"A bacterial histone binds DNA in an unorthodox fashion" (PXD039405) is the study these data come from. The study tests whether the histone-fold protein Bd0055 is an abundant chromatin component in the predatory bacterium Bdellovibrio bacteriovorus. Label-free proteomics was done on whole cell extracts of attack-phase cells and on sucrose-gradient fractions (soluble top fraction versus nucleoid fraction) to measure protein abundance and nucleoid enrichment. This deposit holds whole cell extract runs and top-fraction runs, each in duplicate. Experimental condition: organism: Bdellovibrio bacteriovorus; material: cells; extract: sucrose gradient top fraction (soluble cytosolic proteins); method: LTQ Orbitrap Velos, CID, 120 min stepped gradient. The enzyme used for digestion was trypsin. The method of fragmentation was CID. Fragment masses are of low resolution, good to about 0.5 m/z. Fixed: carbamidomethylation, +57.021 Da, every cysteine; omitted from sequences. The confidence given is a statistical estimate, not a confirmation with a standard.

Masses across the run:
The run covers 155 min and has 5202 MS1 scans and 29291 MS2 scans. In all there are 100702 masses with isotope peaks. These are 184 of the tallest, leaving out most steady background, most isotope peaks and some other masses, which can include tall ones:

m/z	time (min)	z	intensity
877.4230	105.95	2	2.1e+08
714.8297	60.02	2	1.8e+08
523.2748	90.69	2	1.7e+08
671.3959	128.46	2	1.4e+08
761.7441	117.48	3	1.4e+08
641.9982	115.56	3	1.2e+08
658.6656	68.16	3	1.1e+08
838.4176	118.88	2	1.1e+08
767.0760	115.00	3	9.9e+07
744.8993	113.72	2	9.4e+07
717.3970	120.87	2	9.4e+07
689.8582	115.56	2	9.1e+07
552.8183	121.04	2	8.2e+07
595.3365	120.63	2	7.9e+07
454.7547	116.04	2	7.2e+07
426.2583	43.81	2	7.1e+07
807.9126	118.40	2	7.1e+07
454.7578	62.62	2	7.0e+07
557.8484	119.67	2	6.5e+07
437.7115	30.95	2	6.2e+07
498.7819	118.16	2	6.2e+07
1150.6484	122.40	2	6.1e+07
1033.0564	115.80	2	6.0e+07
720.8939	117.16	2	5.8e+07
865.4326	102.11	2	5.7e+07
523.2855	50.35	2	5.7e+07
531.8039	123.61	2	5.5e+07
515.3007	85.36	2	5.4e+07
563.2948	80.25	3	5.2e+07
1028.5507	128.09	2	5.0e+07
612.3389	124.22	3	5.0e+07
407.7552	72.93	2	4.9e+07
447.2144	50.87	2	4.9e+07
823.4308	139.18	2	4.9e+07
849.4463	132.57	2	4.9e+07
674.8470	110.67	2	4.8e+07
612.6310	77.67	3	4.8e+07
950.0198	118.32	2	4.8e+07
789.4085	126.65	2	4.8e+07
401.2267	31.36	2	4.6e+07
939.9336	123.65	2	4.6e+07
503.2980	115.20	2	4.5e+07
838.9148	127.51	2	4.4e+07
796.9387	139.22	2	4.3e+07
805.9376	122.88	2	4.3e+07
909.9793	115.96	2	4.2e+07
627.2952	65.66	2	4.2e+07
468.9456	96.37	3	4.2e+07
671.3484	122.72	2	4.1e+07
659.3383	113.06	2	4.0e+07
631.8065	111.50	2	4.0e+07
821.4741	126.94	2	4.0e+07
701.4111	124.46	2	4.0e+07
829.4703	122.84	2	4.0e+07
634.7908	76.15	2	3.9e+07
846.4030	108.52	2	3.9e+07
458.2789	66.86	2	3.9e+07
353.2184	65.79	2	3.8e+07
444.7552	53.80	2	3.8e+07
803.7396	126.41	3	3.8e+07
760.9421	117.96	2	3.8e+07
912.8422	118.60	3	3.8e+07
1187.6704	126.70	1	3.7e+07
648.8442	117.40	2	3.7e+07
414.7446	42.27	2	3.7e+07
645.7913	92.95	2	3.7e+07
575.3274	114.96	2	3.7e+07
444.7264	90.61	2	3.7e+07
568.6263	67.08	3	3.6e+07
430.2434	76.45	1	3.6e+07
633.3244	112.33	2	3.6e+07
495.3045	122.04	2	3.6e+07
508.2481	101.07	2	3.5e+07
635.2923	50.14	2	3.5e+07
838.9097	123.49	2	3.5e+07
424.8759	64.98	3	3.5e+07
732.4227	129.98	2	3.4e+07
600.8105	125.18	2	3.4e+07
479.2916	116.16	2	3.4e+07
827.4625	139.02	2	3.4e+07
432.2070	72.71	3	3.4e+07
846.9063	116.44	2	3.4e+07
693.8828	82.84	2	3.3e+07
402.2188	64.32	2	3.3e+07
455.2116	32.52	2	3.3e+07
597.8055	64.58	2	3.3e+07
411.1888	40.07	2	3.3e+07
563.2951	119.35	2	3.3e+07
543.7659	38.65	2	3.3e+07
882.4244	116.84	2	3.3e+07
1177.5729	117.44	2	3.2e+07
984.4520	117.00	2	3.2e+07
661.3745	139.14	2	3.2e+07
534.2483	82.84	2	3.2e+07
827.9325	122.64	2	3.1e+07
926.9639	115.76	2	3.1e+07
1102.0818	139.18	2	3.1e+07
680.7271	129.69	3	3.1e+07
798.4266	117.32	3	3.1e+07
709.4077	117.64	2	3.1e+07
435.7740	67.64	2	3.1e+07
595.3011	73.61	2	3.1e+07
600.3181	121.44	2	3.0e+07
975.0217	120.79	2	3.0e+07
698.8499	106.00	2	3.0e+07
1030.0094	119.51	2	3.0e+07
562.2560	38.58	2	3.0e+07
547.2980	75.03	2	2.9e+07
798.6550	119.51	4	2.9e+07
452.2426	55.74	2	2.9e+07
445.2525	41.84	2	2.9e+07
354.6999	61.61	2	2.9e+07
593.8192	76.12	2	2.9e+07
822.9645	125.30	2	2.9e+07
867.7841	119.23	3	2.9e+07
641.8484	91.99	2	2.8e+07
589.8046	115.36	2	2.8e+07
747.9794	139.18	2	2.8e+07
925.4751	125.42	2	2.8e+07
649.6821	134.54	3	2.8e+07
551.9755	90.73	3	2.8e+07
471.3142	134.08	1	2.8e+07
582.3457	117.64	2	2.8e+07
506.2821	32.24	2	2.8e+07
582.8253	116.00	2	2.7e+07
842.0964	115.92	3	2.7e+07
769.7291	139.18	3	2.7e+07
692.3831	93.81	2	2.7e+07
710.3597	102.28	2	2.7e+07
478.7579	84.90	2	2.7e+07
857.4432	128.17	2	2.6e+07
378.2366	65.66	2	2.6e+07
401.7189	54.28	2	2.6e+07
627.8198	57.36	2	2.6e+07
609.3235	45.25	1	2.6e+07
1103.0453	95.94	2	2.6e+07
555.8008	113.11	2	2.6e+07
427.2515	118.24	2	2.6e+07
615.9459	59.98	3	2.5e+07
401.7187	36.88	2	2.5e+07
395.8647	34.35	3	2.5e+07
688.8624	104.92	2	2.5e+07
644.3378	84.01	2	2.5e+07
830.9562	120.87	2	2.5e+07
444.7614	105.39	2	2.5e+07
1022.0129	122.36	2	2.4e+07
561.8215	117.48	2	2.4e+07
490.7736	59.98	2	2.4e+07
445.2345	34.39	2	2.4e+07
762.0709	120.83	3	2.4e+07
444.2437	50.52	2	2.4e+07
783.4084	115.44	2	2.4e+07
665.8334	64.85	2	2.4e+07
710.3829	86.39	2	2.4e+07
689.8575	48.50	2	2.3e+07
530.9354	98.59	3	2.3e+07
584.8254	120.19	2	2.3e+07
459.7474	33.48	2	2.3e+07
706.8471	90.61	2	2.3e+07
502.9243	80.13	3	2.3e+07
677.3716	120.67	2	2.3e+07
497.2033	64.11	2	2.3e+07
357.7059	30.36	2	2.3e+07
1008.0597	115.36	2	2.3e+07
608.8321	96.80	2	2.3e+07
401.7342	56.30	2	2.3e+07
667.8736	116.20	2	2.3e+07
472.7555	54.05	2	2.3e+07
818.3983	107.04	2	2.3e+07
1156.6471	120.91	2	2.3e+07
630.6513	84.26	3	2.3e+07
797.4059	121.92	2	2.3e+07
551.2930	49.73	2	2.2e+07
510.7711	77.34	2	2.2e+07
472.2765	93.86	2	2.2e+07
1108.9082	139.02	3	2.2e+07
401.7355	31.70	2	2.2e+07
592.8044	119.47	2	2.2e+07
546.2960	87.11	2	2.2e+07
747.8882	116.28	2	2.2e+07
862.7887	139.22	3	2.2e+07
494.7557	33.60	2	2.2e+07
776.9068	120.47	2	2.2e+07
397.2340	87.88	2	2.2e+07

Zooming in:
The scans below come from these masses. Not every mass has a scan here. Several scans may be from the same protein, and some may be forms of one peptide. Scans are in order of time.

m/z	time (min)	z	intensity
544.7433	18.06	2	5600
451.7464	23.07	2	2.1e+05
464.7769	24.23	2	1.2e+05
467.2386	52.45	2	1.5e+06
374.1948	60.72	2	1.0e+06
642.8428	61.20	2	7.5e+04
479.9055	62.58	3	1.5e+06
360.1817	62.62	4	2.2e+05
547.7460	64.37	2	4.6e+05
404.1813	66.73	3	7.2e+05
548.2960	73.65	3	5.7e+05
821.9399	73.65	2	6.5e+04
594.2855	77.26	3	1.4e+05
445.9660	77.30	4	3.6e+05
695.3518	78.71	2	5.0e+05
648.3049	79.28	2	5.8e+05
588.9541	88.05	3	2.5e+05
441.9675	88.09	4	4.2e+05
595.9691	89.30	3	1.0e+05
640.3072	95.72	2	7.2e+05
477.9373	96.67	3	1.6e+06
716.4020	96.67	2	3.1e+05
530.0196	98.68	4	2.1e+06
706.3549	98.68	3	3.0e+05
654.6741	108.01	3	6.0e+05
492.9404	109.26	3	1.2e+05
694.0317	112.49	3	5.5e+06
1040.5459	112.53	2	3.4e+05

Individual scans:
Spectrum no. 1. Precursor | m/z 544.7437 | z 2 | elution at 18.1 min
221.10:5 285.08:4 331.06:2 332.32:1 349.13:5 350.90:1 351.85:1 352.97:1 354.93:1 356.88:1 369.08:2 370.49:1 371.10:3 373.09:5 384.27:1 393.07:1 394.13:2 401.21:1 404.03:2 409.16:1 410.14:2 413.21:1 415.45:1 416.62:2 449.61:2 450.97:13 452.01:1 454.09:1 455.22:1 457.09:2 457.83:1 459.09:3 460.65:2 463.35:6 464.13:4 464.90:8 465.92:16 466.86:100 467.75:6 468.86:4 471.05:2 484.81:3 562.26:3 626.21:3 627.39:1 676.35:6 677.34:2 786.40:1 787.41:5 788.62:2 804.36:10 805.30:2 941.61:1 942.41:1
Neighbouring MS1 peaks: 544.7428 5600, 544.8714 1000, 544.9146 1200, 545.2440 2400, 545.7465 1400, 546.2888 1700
Peak assignments: 349.13 y3 +SDK; 562.26 y5 +VN; 676.35 y6 +N; 804.36 y7 +Q; 285.08 b2 +M[Oxidation]H; 626.21 b5 +QNV; 787.41 y7-NH3; 627.39 b5 isotope; 677.34 y6 isotope; 805.30 y7 isotope
Match: M[Oxidation]HQNVNSDK
Chance of being right: 99%
From: Pyruvate, phosphate dikinase (ppdK, Q6MNT6)

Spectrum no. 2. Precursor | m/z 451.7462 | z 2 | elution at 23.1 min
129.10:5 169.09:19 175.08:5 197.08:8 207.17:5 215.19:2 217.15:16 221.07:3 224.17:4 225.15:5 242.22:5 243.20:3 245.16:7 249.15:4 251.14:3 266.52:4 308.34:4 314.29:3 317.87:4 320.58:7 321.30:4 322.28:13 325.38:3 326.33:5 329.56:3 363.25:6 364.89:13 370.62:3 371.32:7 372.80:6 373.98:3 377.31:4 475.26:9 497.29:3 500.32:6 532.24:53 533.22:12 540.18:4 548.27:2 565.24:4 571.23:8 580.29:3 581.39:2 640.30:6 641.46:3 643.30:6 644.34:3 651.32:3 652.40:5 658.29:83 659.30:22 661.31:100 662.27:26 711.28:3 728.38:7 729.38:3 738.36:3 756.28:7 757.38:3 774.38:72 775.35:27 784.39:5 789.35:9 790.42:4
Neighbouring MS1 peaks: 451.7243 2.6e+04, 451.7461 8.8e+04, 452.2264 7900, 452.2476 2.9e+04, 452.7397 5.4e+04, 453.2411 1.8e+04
Peak assignments: 175.08 y1 +R; 475.26 y3 +HY; 532.24 y4 +G; 661.31 y5 +E; 774.38 y6 +L; 242.22 b2 +KL; 371.32 b3 +E; 565.24 b5 +GH; 728.38 b6 +Y; 364.89 b6 2+; 643.30 y5-H2O; 322.28 y5-H2O 2+; 224.17 b2-H2O; 225.15 b2-NH3; 548.27 b5-NH3; 711.28 b6-NH3; 533.22 y4 isotope; 662.27 y5 isotope; 729.38 b6 isotope; 775.35 y6 isotope
Match: KLEGHYR
Chance of being right: 99%
From: Pyruvate, phosphate dikinase (ppdK, Q6MNT6)

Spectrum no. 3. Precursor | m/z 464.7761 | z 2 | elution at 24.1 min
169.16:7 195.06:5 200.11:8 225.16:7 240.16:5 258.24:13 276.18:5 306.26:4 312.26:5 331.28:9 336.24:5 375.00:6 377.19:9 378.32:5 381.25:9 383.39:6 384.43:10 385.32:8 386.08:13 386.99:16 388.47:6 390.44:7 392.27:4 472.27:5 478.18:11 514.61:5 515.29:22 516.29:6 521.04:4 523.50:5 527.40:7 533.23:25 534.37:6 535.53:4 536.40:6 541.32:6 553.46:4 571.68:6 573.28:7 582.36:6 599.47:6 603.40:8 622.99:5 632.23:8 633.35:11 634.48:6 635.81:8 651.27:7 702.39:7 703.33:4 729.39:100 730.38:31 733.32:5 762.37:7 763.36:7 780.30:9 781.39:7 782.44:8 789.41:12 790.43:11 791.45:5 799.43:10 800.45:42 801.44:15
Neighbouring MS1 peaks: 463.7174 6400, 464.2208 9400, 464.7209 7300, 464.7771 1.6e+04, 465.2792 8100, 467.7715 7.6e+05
Peak assignments: 331.28 y3 +PSK; 533.23 y5 +TT; 632.23 y6 +V; 729.39 y7 +P; 800.45 y8 +A; 200.11 b2 +KA; 782.44 b8; 515.29 y5-H2O; 258.24 y5-H2O 2+; 534.37 y5 isotope; 730.38 y7 isotope; 801.44 y8 isotope
Match: KAPVTTPSK
Chance of being right: 99%
From: Lipoprotein (Bd3199, Q6MIF9)

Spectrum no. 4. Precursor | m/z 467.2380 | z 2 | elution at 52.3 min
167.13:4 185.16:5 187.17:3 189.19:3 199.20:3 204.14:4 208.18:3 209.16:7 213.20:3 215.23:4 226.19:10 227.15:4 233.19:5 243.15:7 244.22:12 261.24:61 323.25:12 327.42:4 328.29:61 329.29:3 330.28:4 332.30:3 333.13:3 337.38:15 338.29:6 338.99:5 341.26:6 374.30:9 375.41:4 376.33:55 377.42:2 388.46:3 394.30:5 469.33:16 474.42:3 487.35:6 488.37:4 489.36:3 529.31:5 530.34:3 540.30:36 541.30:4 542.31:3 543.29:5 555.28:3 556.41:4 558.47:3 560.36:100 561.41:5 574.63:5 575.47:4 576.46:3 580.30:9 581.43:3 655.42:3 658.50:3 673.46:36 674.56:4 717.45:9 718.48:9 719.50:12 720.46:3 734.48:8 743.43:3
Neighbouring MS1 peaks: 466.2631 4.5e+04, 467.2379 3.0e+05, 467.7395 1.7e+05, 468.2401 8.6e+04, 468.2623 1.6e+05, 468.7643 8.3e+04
Peak assignments: 376.33 y3 +DNK; 560.36 y5 +IA; 673.46 y6 +I; 337.38 y6 2+; 374.30 b3 +EMI; 487.35 b4 +I; 558.47 b5 +A; 244.22 y2-NH3; 328.29 y6-H2O 2+; 469.33 b4-H2O; 540.30 b5-H2O; 233.19 a2; 261.24 y2 or b2; 377.42 y3 isotope; 541.30 b5-H2O isotope; 561.41 y5 isotope; 674.56 y6 isotope
Match: EMIIADNK
Chance of being right: 98%
From: Pyruvate, phosphate dikinase (ppdK, Q6MNT6)

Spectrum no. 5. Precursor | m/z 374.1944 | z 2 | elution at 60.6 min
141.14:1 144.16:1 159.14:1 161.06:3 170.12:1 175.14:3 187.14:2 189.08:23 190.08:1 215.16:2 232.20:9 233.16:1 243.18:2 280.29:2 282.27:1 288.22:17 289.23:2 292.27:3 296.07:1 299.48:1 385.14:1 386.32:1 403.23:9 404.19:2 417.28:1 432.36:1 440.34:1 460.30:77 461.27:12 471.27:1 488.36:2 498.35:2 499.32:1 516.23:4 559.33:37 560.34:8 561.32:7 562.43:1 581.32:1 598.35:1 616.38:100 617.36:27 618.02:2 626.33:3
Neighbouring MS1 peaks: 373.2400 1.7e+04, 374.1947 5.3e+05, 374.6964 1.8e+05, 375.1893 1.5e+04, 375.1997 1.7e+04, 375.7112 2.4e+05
Peak assignments: 175.14 y1 +R; 232.20 y2 +G; 460.30 y4 +DL; 559.33 y5 +V; 280.29 y5 2+; 616.38 y6 +G; 189.08 b2 +MG; 288.22 b3 +V; 403.23 b4 +D; 516.23 b5 +L; 215.16 y2-NH3; 161.06 a2; 404.19 b4 isotope; 461.27 y4 isotope; 560.34 y5 isotope; 617.36 y6 isotope
Match: MGVDLGR
Chance of being right: 99%
From: Pyruvate, phosphate dikinase (ppdK, Q6MNT6)

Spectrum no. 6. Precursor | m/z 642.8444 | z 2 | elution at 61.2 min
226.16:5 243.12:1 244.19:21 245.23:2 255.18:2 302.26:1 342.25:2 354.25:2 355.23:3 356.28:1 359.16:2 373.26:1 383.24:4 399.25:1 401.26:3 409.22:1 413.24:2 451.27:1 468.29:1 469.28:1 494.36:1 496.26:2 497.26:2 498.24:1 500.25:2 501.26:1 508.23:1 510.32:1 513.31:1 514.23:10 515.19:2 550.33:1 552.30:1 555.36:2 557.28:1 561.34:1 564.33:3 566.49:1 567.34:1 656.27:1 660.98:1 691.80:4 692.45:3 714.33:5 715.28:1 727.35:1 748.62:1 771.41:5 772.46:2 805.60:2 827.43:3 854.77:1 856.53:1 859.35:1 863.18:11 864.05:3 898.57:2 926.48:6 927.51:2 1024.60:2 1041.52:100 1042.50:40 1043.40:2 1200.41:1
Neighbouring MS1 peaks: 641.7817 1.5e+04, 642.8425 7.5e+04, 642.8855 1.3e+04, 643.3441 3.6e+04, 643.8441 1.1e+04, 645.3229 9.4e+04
Peak assignments: 244.19 y2 +PK; 771.41 y7; 514.23 b4; 714.33 b6 +AE; 827.43 b7 +L; 926.48 b8 +V; 1041.52 b9 +D; 226.16 y2-H2O; 1024.60 b9-NH3; 515.19 b4 isotope; 715.28 b6 isotope; 772.46 y7 isotope; 927.51 b8 isotope; 1042.50 b9 isotope
Match: RIEDAELVDPK
Chance of being right: 99%
From: Transcription elongation factor GreB (greB, Q6MNW1)

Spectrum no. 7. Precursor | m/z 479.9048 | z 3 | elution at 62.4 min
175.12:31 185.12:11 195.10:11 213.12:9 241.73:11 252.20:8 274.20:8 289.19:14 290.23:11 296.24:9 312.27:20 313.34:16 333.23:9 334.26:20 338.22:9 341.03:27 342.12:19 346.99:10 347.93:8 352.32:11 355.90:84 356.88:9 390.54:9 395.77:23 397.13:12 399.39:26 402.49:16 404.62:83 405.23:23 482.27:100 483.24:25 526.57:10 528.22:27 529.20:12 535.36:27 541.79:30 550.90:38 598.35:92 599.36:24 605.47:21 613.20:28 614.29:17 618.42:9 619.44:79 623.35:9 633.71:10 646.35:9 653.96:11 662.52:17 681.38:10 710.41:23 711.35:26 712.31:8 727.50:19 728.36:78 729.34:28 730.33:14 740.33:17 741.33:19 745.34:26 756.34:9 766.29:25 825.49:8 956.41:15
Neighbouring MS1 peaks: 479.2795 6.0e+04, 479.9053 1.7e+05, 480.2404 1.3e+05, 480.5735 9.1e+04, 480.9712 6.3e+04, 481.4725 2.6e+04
Peak assignments: 175.12 y1 +R; 312.27 y2 +H; 185.12 y3 2+ +G; 482.27 y4 +L; 613.20 y5 +M; 710.41 y6 +P; 355.90 y6 2+; 550.90 y9 2+ +EFN; 619.44 y10 2+ +H; 338.22 b3 +SLH; 728.36 b6 +EFN; 956.41 b8 +PM; 535.36 b9 2+ +L; 541.79 y9-H2O 2+; 483.24 y4 isotope; 729.34 b6 isotope
Match: SLHEFNPMLGHR
Chance of being right: 99%
From: Pyruvate, phosphate dikinase (ppdK, Q6MNT6)

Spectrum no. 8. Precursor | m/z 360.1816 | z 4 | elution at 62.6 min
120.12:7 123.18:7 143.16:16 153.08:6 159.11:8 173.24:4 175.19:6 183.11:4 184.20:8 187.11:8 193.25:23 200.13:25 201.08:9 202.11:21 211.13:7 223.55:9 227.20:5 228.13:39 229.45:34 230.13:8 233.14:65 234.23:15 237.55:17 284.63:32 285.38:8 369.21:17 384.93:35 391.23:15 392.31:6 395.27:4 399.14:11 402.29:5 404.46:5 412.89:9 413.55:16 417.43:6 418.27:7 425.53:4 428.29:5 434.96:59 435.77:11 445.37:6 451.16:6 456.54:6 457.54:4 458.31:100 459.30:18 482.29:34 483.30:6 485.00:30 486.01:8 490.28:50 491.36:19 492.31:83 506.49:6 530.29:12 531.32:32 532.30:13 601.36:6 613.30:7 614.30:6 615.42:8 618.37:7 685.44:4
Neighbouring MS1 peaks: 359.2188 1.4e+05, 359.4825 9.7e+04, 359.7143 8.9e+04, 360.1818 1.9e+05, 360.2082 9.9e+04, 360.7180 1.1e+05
The same neutral mass as scan 7, at another charge and at about the same time. Recurring here: that scan's y1, y4 and y5.
Peak assignments: 175.19 y1 +R; 369.21 y3 +GH; 482.29 y4 +L; 613.30 y5 +M; 237.55 y6 3+ +P; 412.89 y7 2+ +N; 183.11 b2-H2O; 413.55 b7 2+ or y10 3+; 120.12 imm(F); 483.30 y4 isotope
Match: SLHEFNPMLGHR
Chance of being right: 99%
From: Pyruvate, phosphate dikinase (ppdK, Q6MNT6)

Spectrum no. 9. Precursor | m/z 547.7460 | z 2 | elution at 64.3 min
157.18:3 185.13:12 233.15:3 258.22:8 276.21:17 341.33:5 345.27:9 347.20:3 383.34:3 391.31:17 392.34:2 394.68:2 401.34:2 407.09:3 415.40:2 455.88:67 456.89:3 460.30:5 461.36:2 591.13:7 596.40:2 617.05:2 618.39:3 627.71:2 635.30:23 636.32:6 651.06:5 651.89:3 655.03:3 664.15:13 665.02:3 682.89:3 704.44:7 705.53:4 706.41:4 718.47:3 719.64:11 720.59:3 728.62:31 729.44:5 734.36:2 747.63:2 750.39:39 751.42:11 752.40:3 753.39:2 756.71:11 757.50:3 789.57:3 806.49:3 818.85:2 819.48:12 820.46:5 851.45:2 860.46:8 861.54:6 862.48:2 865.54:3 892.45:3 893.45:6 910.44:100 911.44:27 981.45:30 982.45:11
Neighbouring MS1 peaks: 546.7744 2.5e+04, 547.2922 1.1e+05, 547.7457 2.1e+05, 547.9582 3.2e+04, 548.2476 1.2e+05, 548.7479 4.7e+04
Peak assignments: 276.21 y2 +EK; 391.31 y3 +D; 635.30 y5 +MI; 750.39 y6 +D; 910.44 y7 +C; 455.88 y7 2+; 981.45 y8 +A; 185.13 b2 +IA; 345.27 b3 +C; 460.30 b4 +D; 591.13 b5 +M; 704.44 b6 +I; 819.48 b7 +D; 258.22 y2-H2O; 618.39 y5-NH3; 892.45 y7-H2O; 893.45 y7-NH3; 157.18 a2; 392.34 y3 isotope; 636.32 y5 isotope; 705.53 b6 isotope; 751.42 y6 isotope; 820.46 b7 isotope; 911.44 y7 isotope; 982.45 y8 isotope
Match: IACDMIDEK
Chance of being right: 99%
From: Pyruvate, phosphate dikinase (ppdK, Q6MNT6)

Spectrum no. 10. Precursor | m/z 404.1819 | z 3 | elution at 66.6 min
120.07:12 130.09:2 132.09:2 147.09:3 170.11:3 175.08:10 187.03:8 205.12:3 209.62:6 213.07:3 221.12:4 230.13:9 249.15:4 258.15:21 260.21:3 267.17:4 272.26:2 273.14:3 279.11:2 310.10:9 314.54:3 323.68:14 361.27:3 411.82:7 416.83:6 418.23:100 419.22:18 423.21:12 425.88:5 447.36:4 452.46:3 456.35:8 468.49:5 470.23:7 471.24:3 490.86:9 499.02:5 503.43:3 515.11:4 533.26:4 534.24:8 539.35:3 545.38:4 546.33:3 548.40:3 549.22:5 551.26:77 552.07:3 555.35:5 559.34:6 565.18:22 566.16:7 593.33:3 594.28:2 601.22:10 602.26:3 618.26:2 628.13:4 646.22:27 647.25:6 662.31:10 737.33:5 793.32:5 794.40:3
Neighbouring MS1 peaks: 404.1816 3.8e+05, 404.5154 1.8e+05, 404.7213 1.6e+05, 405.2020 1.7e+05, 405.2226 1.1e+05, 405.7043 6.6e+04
Peak assignments: 175.08 y1 +R; 361.27 y3 +AD; 418.23 y4 +G; 565.18 y5 +F; 490.86 y8 2+ +HMF; 555.35 y9 2+ +E; 499.02 b4; 646.22 b5 +F; 323.68 b5 2+; 793.32 b6 +F; 213.07 b2-H2O; 120.07 imm(F); 419.22 y4 isotope; 566.16 y5 isotope; 647.25 b5 isotope; 794.40 b6 isotope
Match: TEHMFFGADR
Chance of being right: 99%
From: Pyruvate, phosphate dikinase (ppdK, Q6MNT6)

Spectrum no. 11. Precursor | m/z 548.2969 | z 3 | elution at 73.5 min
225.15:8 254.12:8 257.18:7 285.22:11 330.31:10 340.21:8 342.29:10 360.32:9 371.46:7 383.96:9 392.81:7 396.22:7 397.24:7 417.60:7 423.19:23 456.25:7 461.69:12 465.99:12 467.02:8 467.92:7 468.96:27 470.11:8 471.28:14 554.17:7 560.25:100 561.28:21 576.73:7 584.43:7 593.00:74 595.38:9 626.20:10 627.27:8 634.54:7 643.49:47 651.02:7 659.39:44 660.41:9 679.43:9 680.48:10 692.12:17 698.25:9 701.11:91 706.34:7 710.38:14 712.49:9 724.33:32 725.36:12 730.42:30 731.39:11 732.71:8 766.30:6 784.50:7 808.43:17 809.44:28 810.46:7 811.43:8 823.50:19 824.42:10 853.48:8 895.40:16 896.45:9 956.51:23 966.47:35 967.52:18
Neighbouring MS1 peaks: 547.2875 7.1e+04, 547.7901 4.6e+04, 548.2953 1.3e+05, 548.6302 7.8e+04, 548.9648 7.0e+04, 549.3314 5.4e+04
Peak assignments: 360.32 y3 +VNK; 560.25 y5 +AE; 659.39 y6 +V; 730.42 y7 +A; 593.00 y11 2+; 643.49 y12 2+ +T; 701.11 y13 2+ +D; 342.29 y3-H2O; 471.28 y4-H2O; 225.15 b2-H2O; 340.21 b3-H2O; 710.38 b6-H2O; 966.47 b9-H2O; 330.31 y6 2+ or a3; 692.12 b13 2+ or y13-H2O 2+; 561.28 y5 isotope; 660.41 y6 isotope; 731.39 y7 isotope; 967.52 b9-H2O isotope
Match: ELDTLRGQAVAEVNK
Chance of being right: 99%
From: Pyruvate, phosphate dikinase (ppdK, Q6MNT6)

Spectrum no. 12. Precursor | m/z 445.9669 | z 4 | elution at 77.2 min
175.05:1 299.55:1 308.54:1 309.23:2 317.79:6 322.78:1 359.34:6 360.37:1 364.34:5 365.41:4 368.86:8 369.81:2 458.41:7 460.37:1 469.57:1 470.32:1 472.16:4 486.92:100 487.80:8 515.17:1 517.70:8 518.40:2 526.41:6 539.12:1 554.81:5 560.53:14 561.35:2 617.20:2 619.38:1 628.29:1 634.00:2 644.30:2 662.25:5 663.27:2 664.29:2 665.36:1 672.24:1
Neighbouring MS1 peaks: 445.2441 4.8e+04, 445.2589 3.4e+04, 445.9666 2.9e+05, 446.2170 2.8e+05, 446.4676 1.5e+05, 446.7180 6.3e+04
Peak assignments: 458.41 y8 2+; 486.92 y9 2+ +G; 560.53 y10 2+ +F; 634.00 y11 2+ +F; 662.25 b5; 663.27 b5 isotope
Match: TEHM[Oxidation]FFGADRIDAVR
Chance of being right: 99%
From: Pyruvate, phosphate dikinase (ppdK, Q6MNT6)

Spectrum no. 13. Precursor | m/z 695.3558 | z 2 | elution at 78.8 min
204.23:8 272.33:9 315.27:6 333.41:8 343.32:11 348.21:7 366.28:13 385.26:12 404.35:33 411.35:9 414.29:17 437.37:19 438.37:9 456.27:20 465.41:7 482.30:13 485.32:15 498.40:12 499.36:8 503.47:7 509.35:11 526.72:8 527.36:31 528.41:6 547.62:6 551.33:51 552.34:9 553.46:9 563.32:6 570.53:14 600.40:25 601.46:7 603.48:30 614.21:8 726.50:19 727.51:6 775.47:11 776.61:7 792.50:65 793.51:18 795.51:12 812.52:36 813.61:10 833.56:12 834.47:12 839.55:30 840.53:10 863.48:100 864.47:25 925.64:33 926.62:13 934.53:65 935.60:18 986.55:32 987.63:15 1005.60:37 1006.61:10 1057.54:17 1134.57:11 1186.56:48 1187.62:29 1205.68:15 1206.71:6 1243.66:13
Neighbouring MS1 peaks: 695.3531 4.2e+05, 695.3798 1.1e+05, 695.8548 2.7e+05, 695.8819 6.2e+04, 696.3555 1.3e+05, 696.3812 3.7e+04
Peak assignments: 204.23 y2 +GK; 333.41 y3 +E; 404.35 y4 +A; 551.33 y5 +M[Oxidation]; 792.50 y7 +QL; 863.48 y8 +A; 934.53 y9 +A; 1005.60 y10 +A; 503.47 y10 2+; 1134.57 y11 +E; 1205.68 y12 +A; 603.48 y12 2+; 385.26 b4; 456.27 b5 +A; 527.36 b6 +A; 726.50 b8 +AQ; 839.55 b9 +L; 986.55 b10 +M[Oxidation]; 1057.54 b11 +A; 1186.56 b12 +E; 1243.66 b13 +G; 315.27 y3-H2O; 775.47 y7-NH3; 509.35 b6-H2O; 528.41 b6 isotope; 552.34 y5 isotope; 727.51 b8 isotope; 776.61 y7-NH3 isotope; 793.51 y7 isotope; 840.53 b9 isotope; 864.47 y8 isotope; 935.60 y9 isotope; 987.63 b10 isotope; 1006.61 y10 isotope; 1206.71 y12 isotope
Match: AIAEAAAQLM[Oxidation]AEGK
Chance of being right: 99%
From: Pyruvate, phosphate dikinase (ppdK, Q6MNT6)

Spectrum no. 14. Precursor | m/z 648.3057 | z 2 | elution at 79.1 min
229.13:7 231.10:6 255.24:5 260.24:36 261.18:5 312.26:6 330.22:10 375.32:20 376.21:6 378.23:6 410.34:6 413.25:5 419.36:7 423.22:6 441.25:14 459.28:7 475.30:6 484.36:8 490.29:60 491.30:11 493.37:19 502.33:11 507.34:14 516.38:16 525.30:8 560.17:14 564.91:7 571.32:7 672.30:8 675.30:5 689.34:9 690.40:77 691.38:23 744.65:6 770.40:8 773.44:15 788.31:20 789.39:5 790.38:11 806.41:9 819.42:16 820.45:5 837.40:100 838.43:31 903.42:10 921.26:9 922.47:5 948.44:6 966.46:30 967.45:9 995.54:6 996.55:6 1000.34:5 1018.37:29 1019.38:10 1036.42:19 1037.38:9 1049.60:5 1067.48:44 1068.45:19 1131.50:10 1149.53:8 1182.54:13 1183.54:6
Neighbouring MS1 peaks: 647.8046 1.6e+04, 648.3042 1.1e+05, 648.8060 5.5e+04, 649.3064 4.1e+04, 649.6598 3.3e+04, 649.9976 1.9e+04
Peak assignments: 260.24 y2 +LK; 375.32 y3 +D; 490.29 y4 +D; 690.40 y6 +TV; 837.40 y7 +M[Oxidation]; 419.36 y7 2+; 966.46 y8 +E; 1067.48 y9 +T; 1182.54 y10 +D; 229.13 b2 +LD; 330.22 b3 +T; 459.28 b4 +E; 806.41 b7 +M[Oxidation]TV; 921.26 b8 +D; 1036.42 b9 +D; 1149.53 b10 +L; 571.32 y5-H2O; 672.30 y6-H2O; 819.42 y7-H2O; 410.34 y7-H2O 2+; 948.44 y8-H2O; 1049.60 y9-H2O; 525.30 y9-H2O 2+; 312.26 b3-H2O; 441.25 b4-H2O; 689.34 b6-H2O; 788.31 b7-H2O; 903.42 b8-H2O; 1018.37 b9-H2O; 1131.50 b10-H2O; 376.21 y3 isotope; 491.30 y4 isotope; 691.38 y6 isotope; 838.43 y7 isotope; 967.45 y8 isotope; 1019.38 b9-H2O isotope; 1037.38 b9 isotope; 1068.45 y9 isotope; 1183.54 y10 isotope
Match: LDTEM[Oxidation]TVDDLK
Chance of being right: 99%
From: Pyruvate, phosphate dikinase (ppdK, Q6MNT6)

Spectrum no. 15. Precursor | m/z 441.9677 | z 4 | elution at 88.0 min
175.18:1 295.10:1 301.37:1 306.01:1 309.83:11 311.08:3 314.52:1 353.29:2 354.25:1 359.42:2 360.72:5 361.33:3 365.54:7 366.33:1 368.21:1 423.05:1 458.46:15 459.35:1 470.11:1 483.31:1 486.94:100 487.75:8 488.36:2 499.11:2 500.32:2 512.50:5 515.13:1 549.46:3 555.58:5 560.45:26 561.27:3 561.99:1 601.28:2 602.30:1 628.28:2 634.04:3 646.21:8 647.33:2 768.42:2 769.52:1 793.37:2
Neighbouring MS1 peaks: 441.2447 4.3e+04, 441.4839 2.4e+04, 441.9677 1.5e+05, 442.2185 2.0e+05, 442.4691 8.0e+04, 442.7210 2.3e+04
Compared with scan 12, the neutral mass is about 16.00 Da lighter. Recurring here: scan 12's y8 2+, y9 2+, y10 2+ and y11 2+. Shifted by that mass: scan 12's b5 to 646.21.
Peak assignments: 458.46 y8 2+; 486.94 y9 2+ +G; 560.45 y10 2+ +F; 634.04 y11 2+ +F; 512.50 y13 3+ +HM; 646.21 b5; 628.28 b5-H2O; 647.33 b5 isotope
Match: TEHMFFGADRIDAVR
Chance of being right: 99%
From: Pyruvate, phosphate dikinase (ppdK, Q6MNT6)

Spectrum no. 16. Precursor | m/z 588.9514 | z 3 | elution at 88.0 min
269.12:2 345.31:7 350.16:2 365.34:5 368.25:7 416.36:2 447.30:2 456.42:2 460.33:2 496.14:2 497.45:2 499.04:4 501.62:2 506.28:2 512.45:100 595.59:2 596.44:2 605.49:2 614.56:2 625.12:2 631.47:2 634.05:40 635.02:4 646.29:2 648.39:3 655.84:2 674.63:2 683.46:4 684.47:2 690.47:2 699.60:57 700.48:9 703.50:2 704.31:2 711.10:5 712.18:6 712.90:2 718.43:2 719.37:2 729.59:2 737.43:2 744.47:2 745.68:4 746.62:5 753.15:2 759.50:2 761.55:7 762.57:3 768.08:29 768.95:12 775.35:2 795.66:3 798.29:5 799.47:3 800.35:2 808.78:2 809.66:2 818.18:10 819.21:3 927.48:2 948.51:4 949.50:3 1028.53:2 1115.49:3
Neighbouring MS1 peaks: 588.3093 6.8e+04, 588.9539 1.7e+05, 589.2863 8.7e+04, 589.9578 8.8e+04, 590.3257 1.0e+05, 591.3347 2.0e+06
Peak assignments: 345.31 y3 +AVR; 460.33 y4 +D; 365.34 y6 2+ +RI; 634.05 y11 2+; 699.60 y12 2+ +M; 768.08 y13 2+ +H; 512.45 y13 3+; 368.25 b3 +TEH; 711.10 b12 2+; 746.62 b13 2+ +A
Match: TEHMFFGADRIDAVR
Chance of being right: 99%
From: Pyruvate, phosphate dikinase (ppdK, Q6MNT6)

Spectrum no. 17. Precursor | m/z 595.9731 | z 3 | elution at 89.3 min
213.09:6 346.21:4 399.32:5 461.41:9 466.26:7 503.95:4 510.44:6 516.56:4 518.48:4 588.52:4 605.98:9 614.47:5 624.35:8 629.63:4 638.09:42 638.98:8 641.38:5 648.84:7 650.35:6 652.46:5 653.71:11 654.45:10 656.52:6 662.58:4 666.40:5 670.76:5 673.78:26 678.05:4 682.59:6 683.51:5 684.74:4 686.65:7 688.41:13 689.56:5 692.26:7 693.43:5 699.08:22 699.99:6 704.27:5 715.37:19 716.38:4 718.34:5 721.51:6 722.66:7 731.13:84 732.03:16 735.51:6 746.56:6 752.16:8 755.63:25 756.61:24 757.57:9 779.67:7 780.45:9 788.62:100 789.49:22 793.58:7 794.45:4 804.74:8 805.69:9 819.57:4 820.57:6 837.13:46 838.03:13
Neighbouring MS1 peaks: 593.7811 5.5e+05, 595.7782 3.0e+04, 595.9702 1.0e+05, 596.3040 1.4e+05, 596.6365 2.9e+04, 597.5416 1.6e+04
Peak assignments: 624.35 y5; 752.16 y6 +Q; 510.44 y9 2+ +PAV; 638.09 y11 2+ +VR; 731.13 y12 2+ +W; 788.62 y13 2+ +D; 837.13 y14 2+ +P
Match: LPDWVRPAVQESM[Oxidation]NK
Chance of being right: 90%
From: Pyruvate, phosphate dikinase (ppdK, Q6MNT6)

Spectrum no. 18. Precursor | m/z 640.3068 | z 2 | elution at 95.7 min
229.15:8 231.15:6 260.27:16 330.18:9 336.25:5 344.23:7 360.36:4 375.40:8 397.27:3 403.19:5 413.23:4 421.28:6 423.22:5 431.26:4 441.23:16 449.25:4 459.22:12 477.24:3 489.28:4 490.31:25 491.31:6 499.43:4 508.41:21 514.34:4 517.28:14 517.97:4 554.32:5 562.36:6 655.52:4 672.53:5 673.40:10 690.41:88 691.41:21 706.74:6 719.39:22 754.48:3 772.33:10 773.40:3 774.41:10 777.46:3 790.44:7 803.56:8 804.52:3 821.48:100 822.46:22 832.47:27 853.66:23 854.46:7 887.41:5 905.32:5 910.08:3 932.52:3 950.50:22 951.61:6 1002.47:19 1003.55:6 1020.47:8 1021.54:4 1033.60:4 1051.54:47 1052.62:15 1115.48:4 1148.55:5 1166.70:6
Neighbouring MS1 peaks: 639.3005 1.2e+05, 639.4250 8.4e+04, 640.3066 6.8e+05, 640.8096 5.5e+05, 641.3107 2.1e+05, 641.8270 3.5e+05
Relative to scan 14, this peptide measures about 16.00 Da lighter. The peaks in common include scan 14's b2, b3, b4, y2, y3, y4 and y6. Moved by the same mass: scan 14's b7 to 790.44, b8 to 905.32, b9 to 1020.47, y7 to 821.48, y8 to 950.50.
Peak assignments: 260.27 y2 +LK; 375.40 y3 +D; 490.31 y4 +D; 690.41 y6 +TV; 821.48 y7 +M; 950.50 y8 +E; 1051.54 y9 +T; 1166.70 y10 +D; 229.15 b2 +LD; 330.18 b3 +T; 459.22 b4 +E; 790.44 b7 +MTV; 905.32 b8 +D; 1020.47 b9 +D; 932.52 y8-H2O; 1033.60 y9-H2O; 517.28 y9-H2O 2+; 1148.55 y10-H2O; 441.23 b4-H2O; 772.33 b7-H2O; 887.41 b8-H2O; 1002.47 b9-H2O; 1115.48 b10-H2O; 431.26 a4; 673.40 y6-NH3 or b6-H2O; 491.31 y4 isotope; 773.40 b7-H2O isotope; 822.46 y7 isotope; 951.61 y8 isotope; 1003.55 b9-H2O isotope; 1021.54 b9 isotope; 1052.62 y9 isotope
Match: LDTEMTVDDLK
Chance of being right: 99%
From: Pyruvate, phosphate dikinase (ppdK, Q6MNT6)

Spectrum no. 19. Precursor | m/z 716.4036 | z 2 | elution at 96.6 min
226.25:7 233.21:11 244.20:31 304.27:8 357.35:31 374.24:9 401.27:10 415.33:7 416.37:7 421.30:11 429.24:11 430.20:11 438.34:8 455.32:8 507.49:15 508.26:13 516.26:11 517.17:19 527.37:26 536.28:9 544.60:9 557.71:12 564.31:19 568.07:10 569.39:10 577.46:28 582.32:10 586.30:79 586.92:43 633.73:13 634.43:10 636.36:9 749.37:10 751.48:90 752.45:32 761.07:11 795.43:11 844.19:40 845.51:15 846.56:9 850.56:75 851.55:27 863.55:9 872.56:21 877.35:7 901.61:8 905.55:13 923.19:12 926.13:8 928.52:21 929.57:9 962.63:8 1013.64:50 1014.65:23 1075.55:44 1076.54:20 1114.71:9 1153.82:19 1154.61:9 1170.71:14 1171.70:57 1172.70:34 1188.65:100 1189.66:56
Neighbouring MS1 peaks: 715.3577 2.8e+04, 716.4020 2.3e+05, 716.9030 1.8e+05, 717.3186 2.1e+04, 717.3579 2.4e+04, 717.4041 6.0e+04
Peak assignments: 244.20 y2 +PK; 357.35 y3 +L; 527.37 y5 +GI; 751.48 y7 +SH; 850.56 y8 +V; 1013.64 y9 +Y; 507.49 y9 2+; 1114.71 y10 +T; 1171.70 y11 +G; 586.30 y11 2+; 582.32 b5; 905.55 b8 +VSH; 962.63 b9 +G; 1075.55 b10 +I; 1188.65 b11 +L; 226.25 y2-H2O; 401.27 b4-H2O; 564.31 b5-H2O; 1170.71 b11-H2O; 233.21 a2; 877.35 a8; 752.45 y7 isotope; 851.55 y8 isotope; 1014.65 y9 isotope; 1076.54 b10 isotope; 1172.70 y11 isotope; 1189.66 b11 isotope
Match: FLGTYVSHGILPK
Chance of being right: 99%
From: Pyruvate, phosphate dikinase (ppdK, Q6MNT6)

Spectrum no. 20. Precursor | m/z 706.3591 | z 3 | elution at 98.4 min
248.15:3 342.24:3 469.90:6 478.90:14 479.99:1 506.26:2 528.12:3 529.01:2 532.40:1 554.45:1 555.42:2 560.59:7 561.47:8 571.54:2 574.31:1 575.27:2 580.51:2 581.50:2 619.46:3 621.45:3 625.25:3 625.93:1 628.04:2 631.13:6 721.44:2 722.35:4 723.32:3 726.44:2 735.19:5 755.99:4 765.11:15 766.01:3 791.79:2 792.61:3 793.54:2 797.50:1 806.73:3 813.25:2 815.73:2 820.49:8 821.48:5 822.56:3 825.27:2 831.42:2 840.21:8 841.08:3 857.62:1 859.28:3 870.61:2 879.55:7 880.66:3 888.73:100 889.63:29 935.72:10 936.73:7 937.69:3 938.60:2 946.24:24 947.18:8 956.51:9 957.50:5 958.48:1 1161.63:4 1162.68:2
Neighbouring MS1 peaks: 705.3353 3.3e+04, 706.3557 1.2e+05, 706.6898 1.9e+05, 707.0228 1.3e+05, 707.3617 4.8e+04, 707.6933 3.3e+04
Peak assignments: 248.15 y2 +TK; 722.35 y6; 859.28 y7 +H; 956.51 y8 +P; 478.90 y8 2+; 840.21 y14 2+; 888.73 y15 2+ +P; 946.24 y16 2+ +D; 342.24 b3 +LLD; 1161.63 b10; 581.50 b10 2+; 935.72 b16 2+; 957.50 y8 isotope; 1162.68 b10 isotope
Match: LLDPPLHEFVPHTDEETK
Chance of being right: 99%
From: Pyruvate, phosphate dikinase (ppdK, Q6MNT6)

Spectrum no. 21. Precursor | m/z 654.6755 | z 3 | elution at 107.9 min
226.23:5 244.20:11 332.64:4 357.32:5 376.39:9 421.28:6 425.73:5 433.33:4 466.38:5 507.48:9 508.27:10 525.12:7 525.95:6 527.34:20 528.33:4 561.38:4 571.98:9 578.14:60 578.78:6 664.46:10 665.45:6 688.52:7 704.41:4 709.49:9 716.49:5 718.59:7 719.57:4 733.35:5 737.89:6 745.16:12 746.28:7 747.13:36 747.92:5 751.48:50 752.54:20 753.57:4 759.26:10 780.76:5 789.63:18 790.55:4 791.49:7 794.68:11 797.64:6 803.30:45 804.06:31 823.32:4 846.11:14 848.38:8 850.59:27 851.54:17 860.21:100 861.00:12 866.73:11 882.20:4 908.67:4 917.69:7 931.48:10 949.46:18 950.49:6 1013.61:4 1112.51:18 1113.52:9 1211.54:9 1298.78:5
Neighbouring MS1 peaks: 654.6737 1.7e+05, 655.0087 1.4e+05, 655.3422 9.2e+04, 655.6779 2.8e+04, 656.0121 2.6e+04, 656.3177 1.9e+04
Compared with scan 19, the neutral mass is about 530.21 Da heavier. The peaks in common include that scan's y2, y3, y5, y7, y8, y9 and y9 2+. Shifted by that mass: that scan's b5 to 1112.51 (b10 here).
Peak assignments: 244.20 y2 +PK; 357.32 y3 +L; 527.34 y5 +GI; 664.46 y6 +H; 751.48 y7 +S; 376.39 y7 2+; 850.59 y8 +V; 1013.61 y9 +Y; 507.48 y9 2+; 716.49 y13 2+; 794.68 y14 2+ +R; 866.73 y16 2+ +SG; 578.14 y16 3+; 791.49 b7; 848.38 b8 +G; 949.46 b9 +T; 1112.51 b10 +Y; 1211.54 b11 +V; 718.59 b13 2+ +SH; 747.13 b14 2+ +G; 803.30 b15 2+ +I; 860.21 b16 2+ +L; 908.67 b17 2+ +P; 226.23 y2-H2O; 931.48 b9-H2O; 466.38 b9-H2O 2+; 709.49 b13-H2O 2+; 737.89 b14-H2O 2+; 528.33 y5 isotope; 752.54 y7 isotope; 851.54 y8 isotope; 950.49 b9 isotope; 1113.52 b10 isotope
Match: DDSGRFLGTYVSHGILPK
Chance of being right: 99%
From: Pyruvate, phosphate dikinase (ppdK, Q6MNT6)

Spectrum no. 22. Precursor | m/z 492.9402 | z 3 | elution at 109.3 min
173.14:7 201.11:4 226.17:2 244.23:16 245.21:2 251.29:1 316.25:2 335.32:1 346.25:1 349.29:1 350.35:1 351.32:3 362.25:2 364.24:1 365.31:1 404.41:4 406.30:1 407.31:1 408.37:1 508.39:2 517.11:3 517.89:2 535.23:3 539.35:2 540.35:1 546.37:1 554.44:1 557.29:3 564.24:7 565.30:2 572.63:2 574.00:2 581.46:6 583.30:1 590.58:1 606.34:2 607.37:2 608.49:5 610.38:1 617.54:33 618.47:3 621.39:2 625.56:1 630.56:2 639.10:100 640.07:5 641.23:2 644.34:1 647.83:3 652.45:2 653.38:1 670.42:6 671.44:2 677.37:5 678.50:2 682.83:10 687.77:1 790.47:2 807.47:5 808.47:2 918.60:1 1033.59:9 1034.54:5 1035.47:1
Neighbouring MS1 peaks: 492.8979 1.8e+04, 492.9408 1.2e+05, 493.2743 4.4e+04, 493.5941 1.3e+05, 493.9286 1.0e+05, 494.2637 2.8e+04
Peak assignments: 244.23 y2 +PK; 1033.59 y9; 581.46 y10 2+ +Q; 639.10 y11 2+ +D; 201.11 b2 +SL; 557.29 b5 +DQL; 617.54 b11 2+; 226.17 y2-H2O; 508.39 y9-H2O 2+; 608.49 b11-H2O 2+; 173.14 a2; 1034.54 y9 isotope
Match: SLDQLLHPTLDPK
Chance of being right: 99%
From: Pyruvate, phosphate dikinase (ppdK, Q6MNT6)

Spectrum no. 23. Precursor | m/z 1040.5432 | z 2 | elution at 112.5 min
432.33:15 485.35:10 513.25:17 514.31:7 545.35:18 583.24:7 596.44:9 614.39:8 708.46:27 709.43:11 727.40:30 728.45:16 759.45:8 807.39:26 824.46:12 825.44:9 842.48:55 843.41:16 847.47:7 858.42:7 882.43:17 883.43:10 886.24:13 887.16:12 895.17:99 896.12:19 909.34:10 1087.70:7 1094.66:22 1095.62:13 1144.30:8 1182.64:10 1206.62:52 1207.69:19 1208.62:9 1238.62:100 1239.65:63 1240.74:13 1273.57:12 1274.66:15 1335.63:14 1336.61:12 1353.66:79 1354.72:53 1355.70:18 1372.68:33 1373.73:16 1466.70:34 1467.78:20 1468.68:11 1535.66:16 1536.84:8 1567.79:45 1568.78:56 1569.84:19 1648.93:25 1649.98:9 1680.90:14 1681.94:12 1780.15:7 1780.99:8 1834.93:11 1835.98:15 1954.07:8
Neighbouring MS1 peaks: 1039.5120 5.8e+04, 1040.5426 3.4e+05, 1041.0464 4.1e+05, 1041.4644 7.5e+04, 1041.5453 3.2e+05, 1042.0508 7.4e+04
Peak assignments: 432.33 y4; 545.35 y5 +L; 708.46 y6 +Y; 807.39 y7 +V; 1094.66 y10 +TGE; 1238.62 y12 +GS; 1353.66 y13 +D; 1466.70 y14 +L; 1567.79 y15 +T; 1680.90 y16 +I; 513.25 b5; 614.39 b6 +T; 727.40 b7 +L; 842.48 b8 +D; 1087.70 b11 +GST; 1273.57 b13 +GE; 1372.68 b14 +V; 1535.66 b15 +Y; 1648.93 b16 +L; 1834.93 b18 +GE; 1335.63 y13-H2O; 596.44 b6-H2O; 824.46 b8-H2O; 882.43 b9-NH3; 485.35 a5; 514.31 b5 isotope; 728.45 b7 isotope; 843.41 b8 isotope; 883.43 b9-NH3 isotope; 1095.62 y10 isotope; 1239.65 y12 isotope; 1354.72 y13 isotope; 1373.73 b14 isotope; 1467.78 y14 isotope; 1536.84 b15 isotope; 1649.98 b16 isotope; 1681.94 y16 isotope; 1835.98 b18 isotope
Match: KGDVITLDGSTGEVYLGEVK
Chance of being right: 99%
From: Pyruvate, phosphate dikinase (ppdK, Q6MNT6)

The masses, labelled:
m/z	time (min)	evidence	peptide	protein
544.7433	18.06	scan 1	M[Oxidation]HQNVNSDK	ppdK
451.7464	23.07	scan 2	KLEGHYR	ppdK
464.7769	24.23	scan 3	KAPVTTPSK	Lipoprotein (Q6MIF9)
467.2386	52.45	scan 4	EMIIADNK	ppdK
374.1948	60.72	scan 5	MGVDLGR	ppdK
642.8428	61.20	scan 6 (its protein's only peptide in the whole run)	RIEDAELVDPK	greB (rests on one peptide)
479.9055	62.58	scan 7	SLHEFNPMLGHR	ppdK
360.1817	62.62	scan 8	SLHEFNPMLGHR	ppdK
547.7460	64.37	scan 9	IACDMIDEK	ppdK
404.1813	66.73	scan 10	TEHMFFGADR	ppdK
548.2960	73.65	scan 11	ELDTLRGQAVAEVNK	ppdK
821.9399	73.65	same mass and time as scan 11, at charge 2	ELDTLRGQAVAEVNK	ppdK
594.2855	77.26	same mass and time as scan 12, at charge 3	TEHM[Oxidation]FFGADRIDAVR	ppdK
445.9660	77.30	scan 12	TEHM[Oxidation]FFGADRIDAVR	ppdK
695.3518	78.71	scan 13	AIAEAAAQLM[Oxidation]AEGK	ppdK
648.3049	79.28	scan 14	LDTEM[Oxidation]TVDDLK	ppdK
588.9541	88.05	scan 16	TEHMFFGADRIDAVR	ppdK
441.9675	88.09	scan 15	TEHMFFGADRIDAVR	ppdK
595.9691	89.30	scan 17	LPDWVRPAVQESM[Oxidation]NK	ppdK
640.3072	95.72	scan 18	LDTEMTVDDLK	ppdK
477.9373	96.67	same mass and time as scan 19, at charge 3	FLGTYVSHGILPK	ppdK
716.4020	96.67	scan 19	FLGTYVSHGILPK	ppdK
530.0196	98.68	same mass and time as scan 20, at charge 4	LLDPPLHEFVPHTDEETK	ppdK
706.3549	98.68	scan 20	LLDPPLHEFVPHTDEETK	ppdK
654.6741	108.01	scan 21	DDSGRFLGTYVSHGILPK	ppdK
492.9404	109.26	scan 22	SLDQLLHPTLDPK	ppdK
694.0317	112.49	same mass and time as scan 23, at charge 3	KGDVITLDGSTGEVYLGEVK	ppdK
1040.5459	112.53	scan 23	KGDVITLDGSTGEVYLGEVK	ppdK

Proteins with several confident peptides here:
- Scans 1, 2, 4, 5, 7, 8, 9, 10, 11, 12, 13, 14, 15, 16, 17, 18, 19, 20, 21, 22 and 23: 17 peptides of Pyruvate, phosphate dikinase (ppdK, Q6MNT6). These scans cover residues 1-9, 77-91, 187-197, 340-346, 378-386, 401-413, 519-538, 589-611, 645-662, 681-692, 710-723, 739-753, 806-823 and 840-846 of its 903 residues.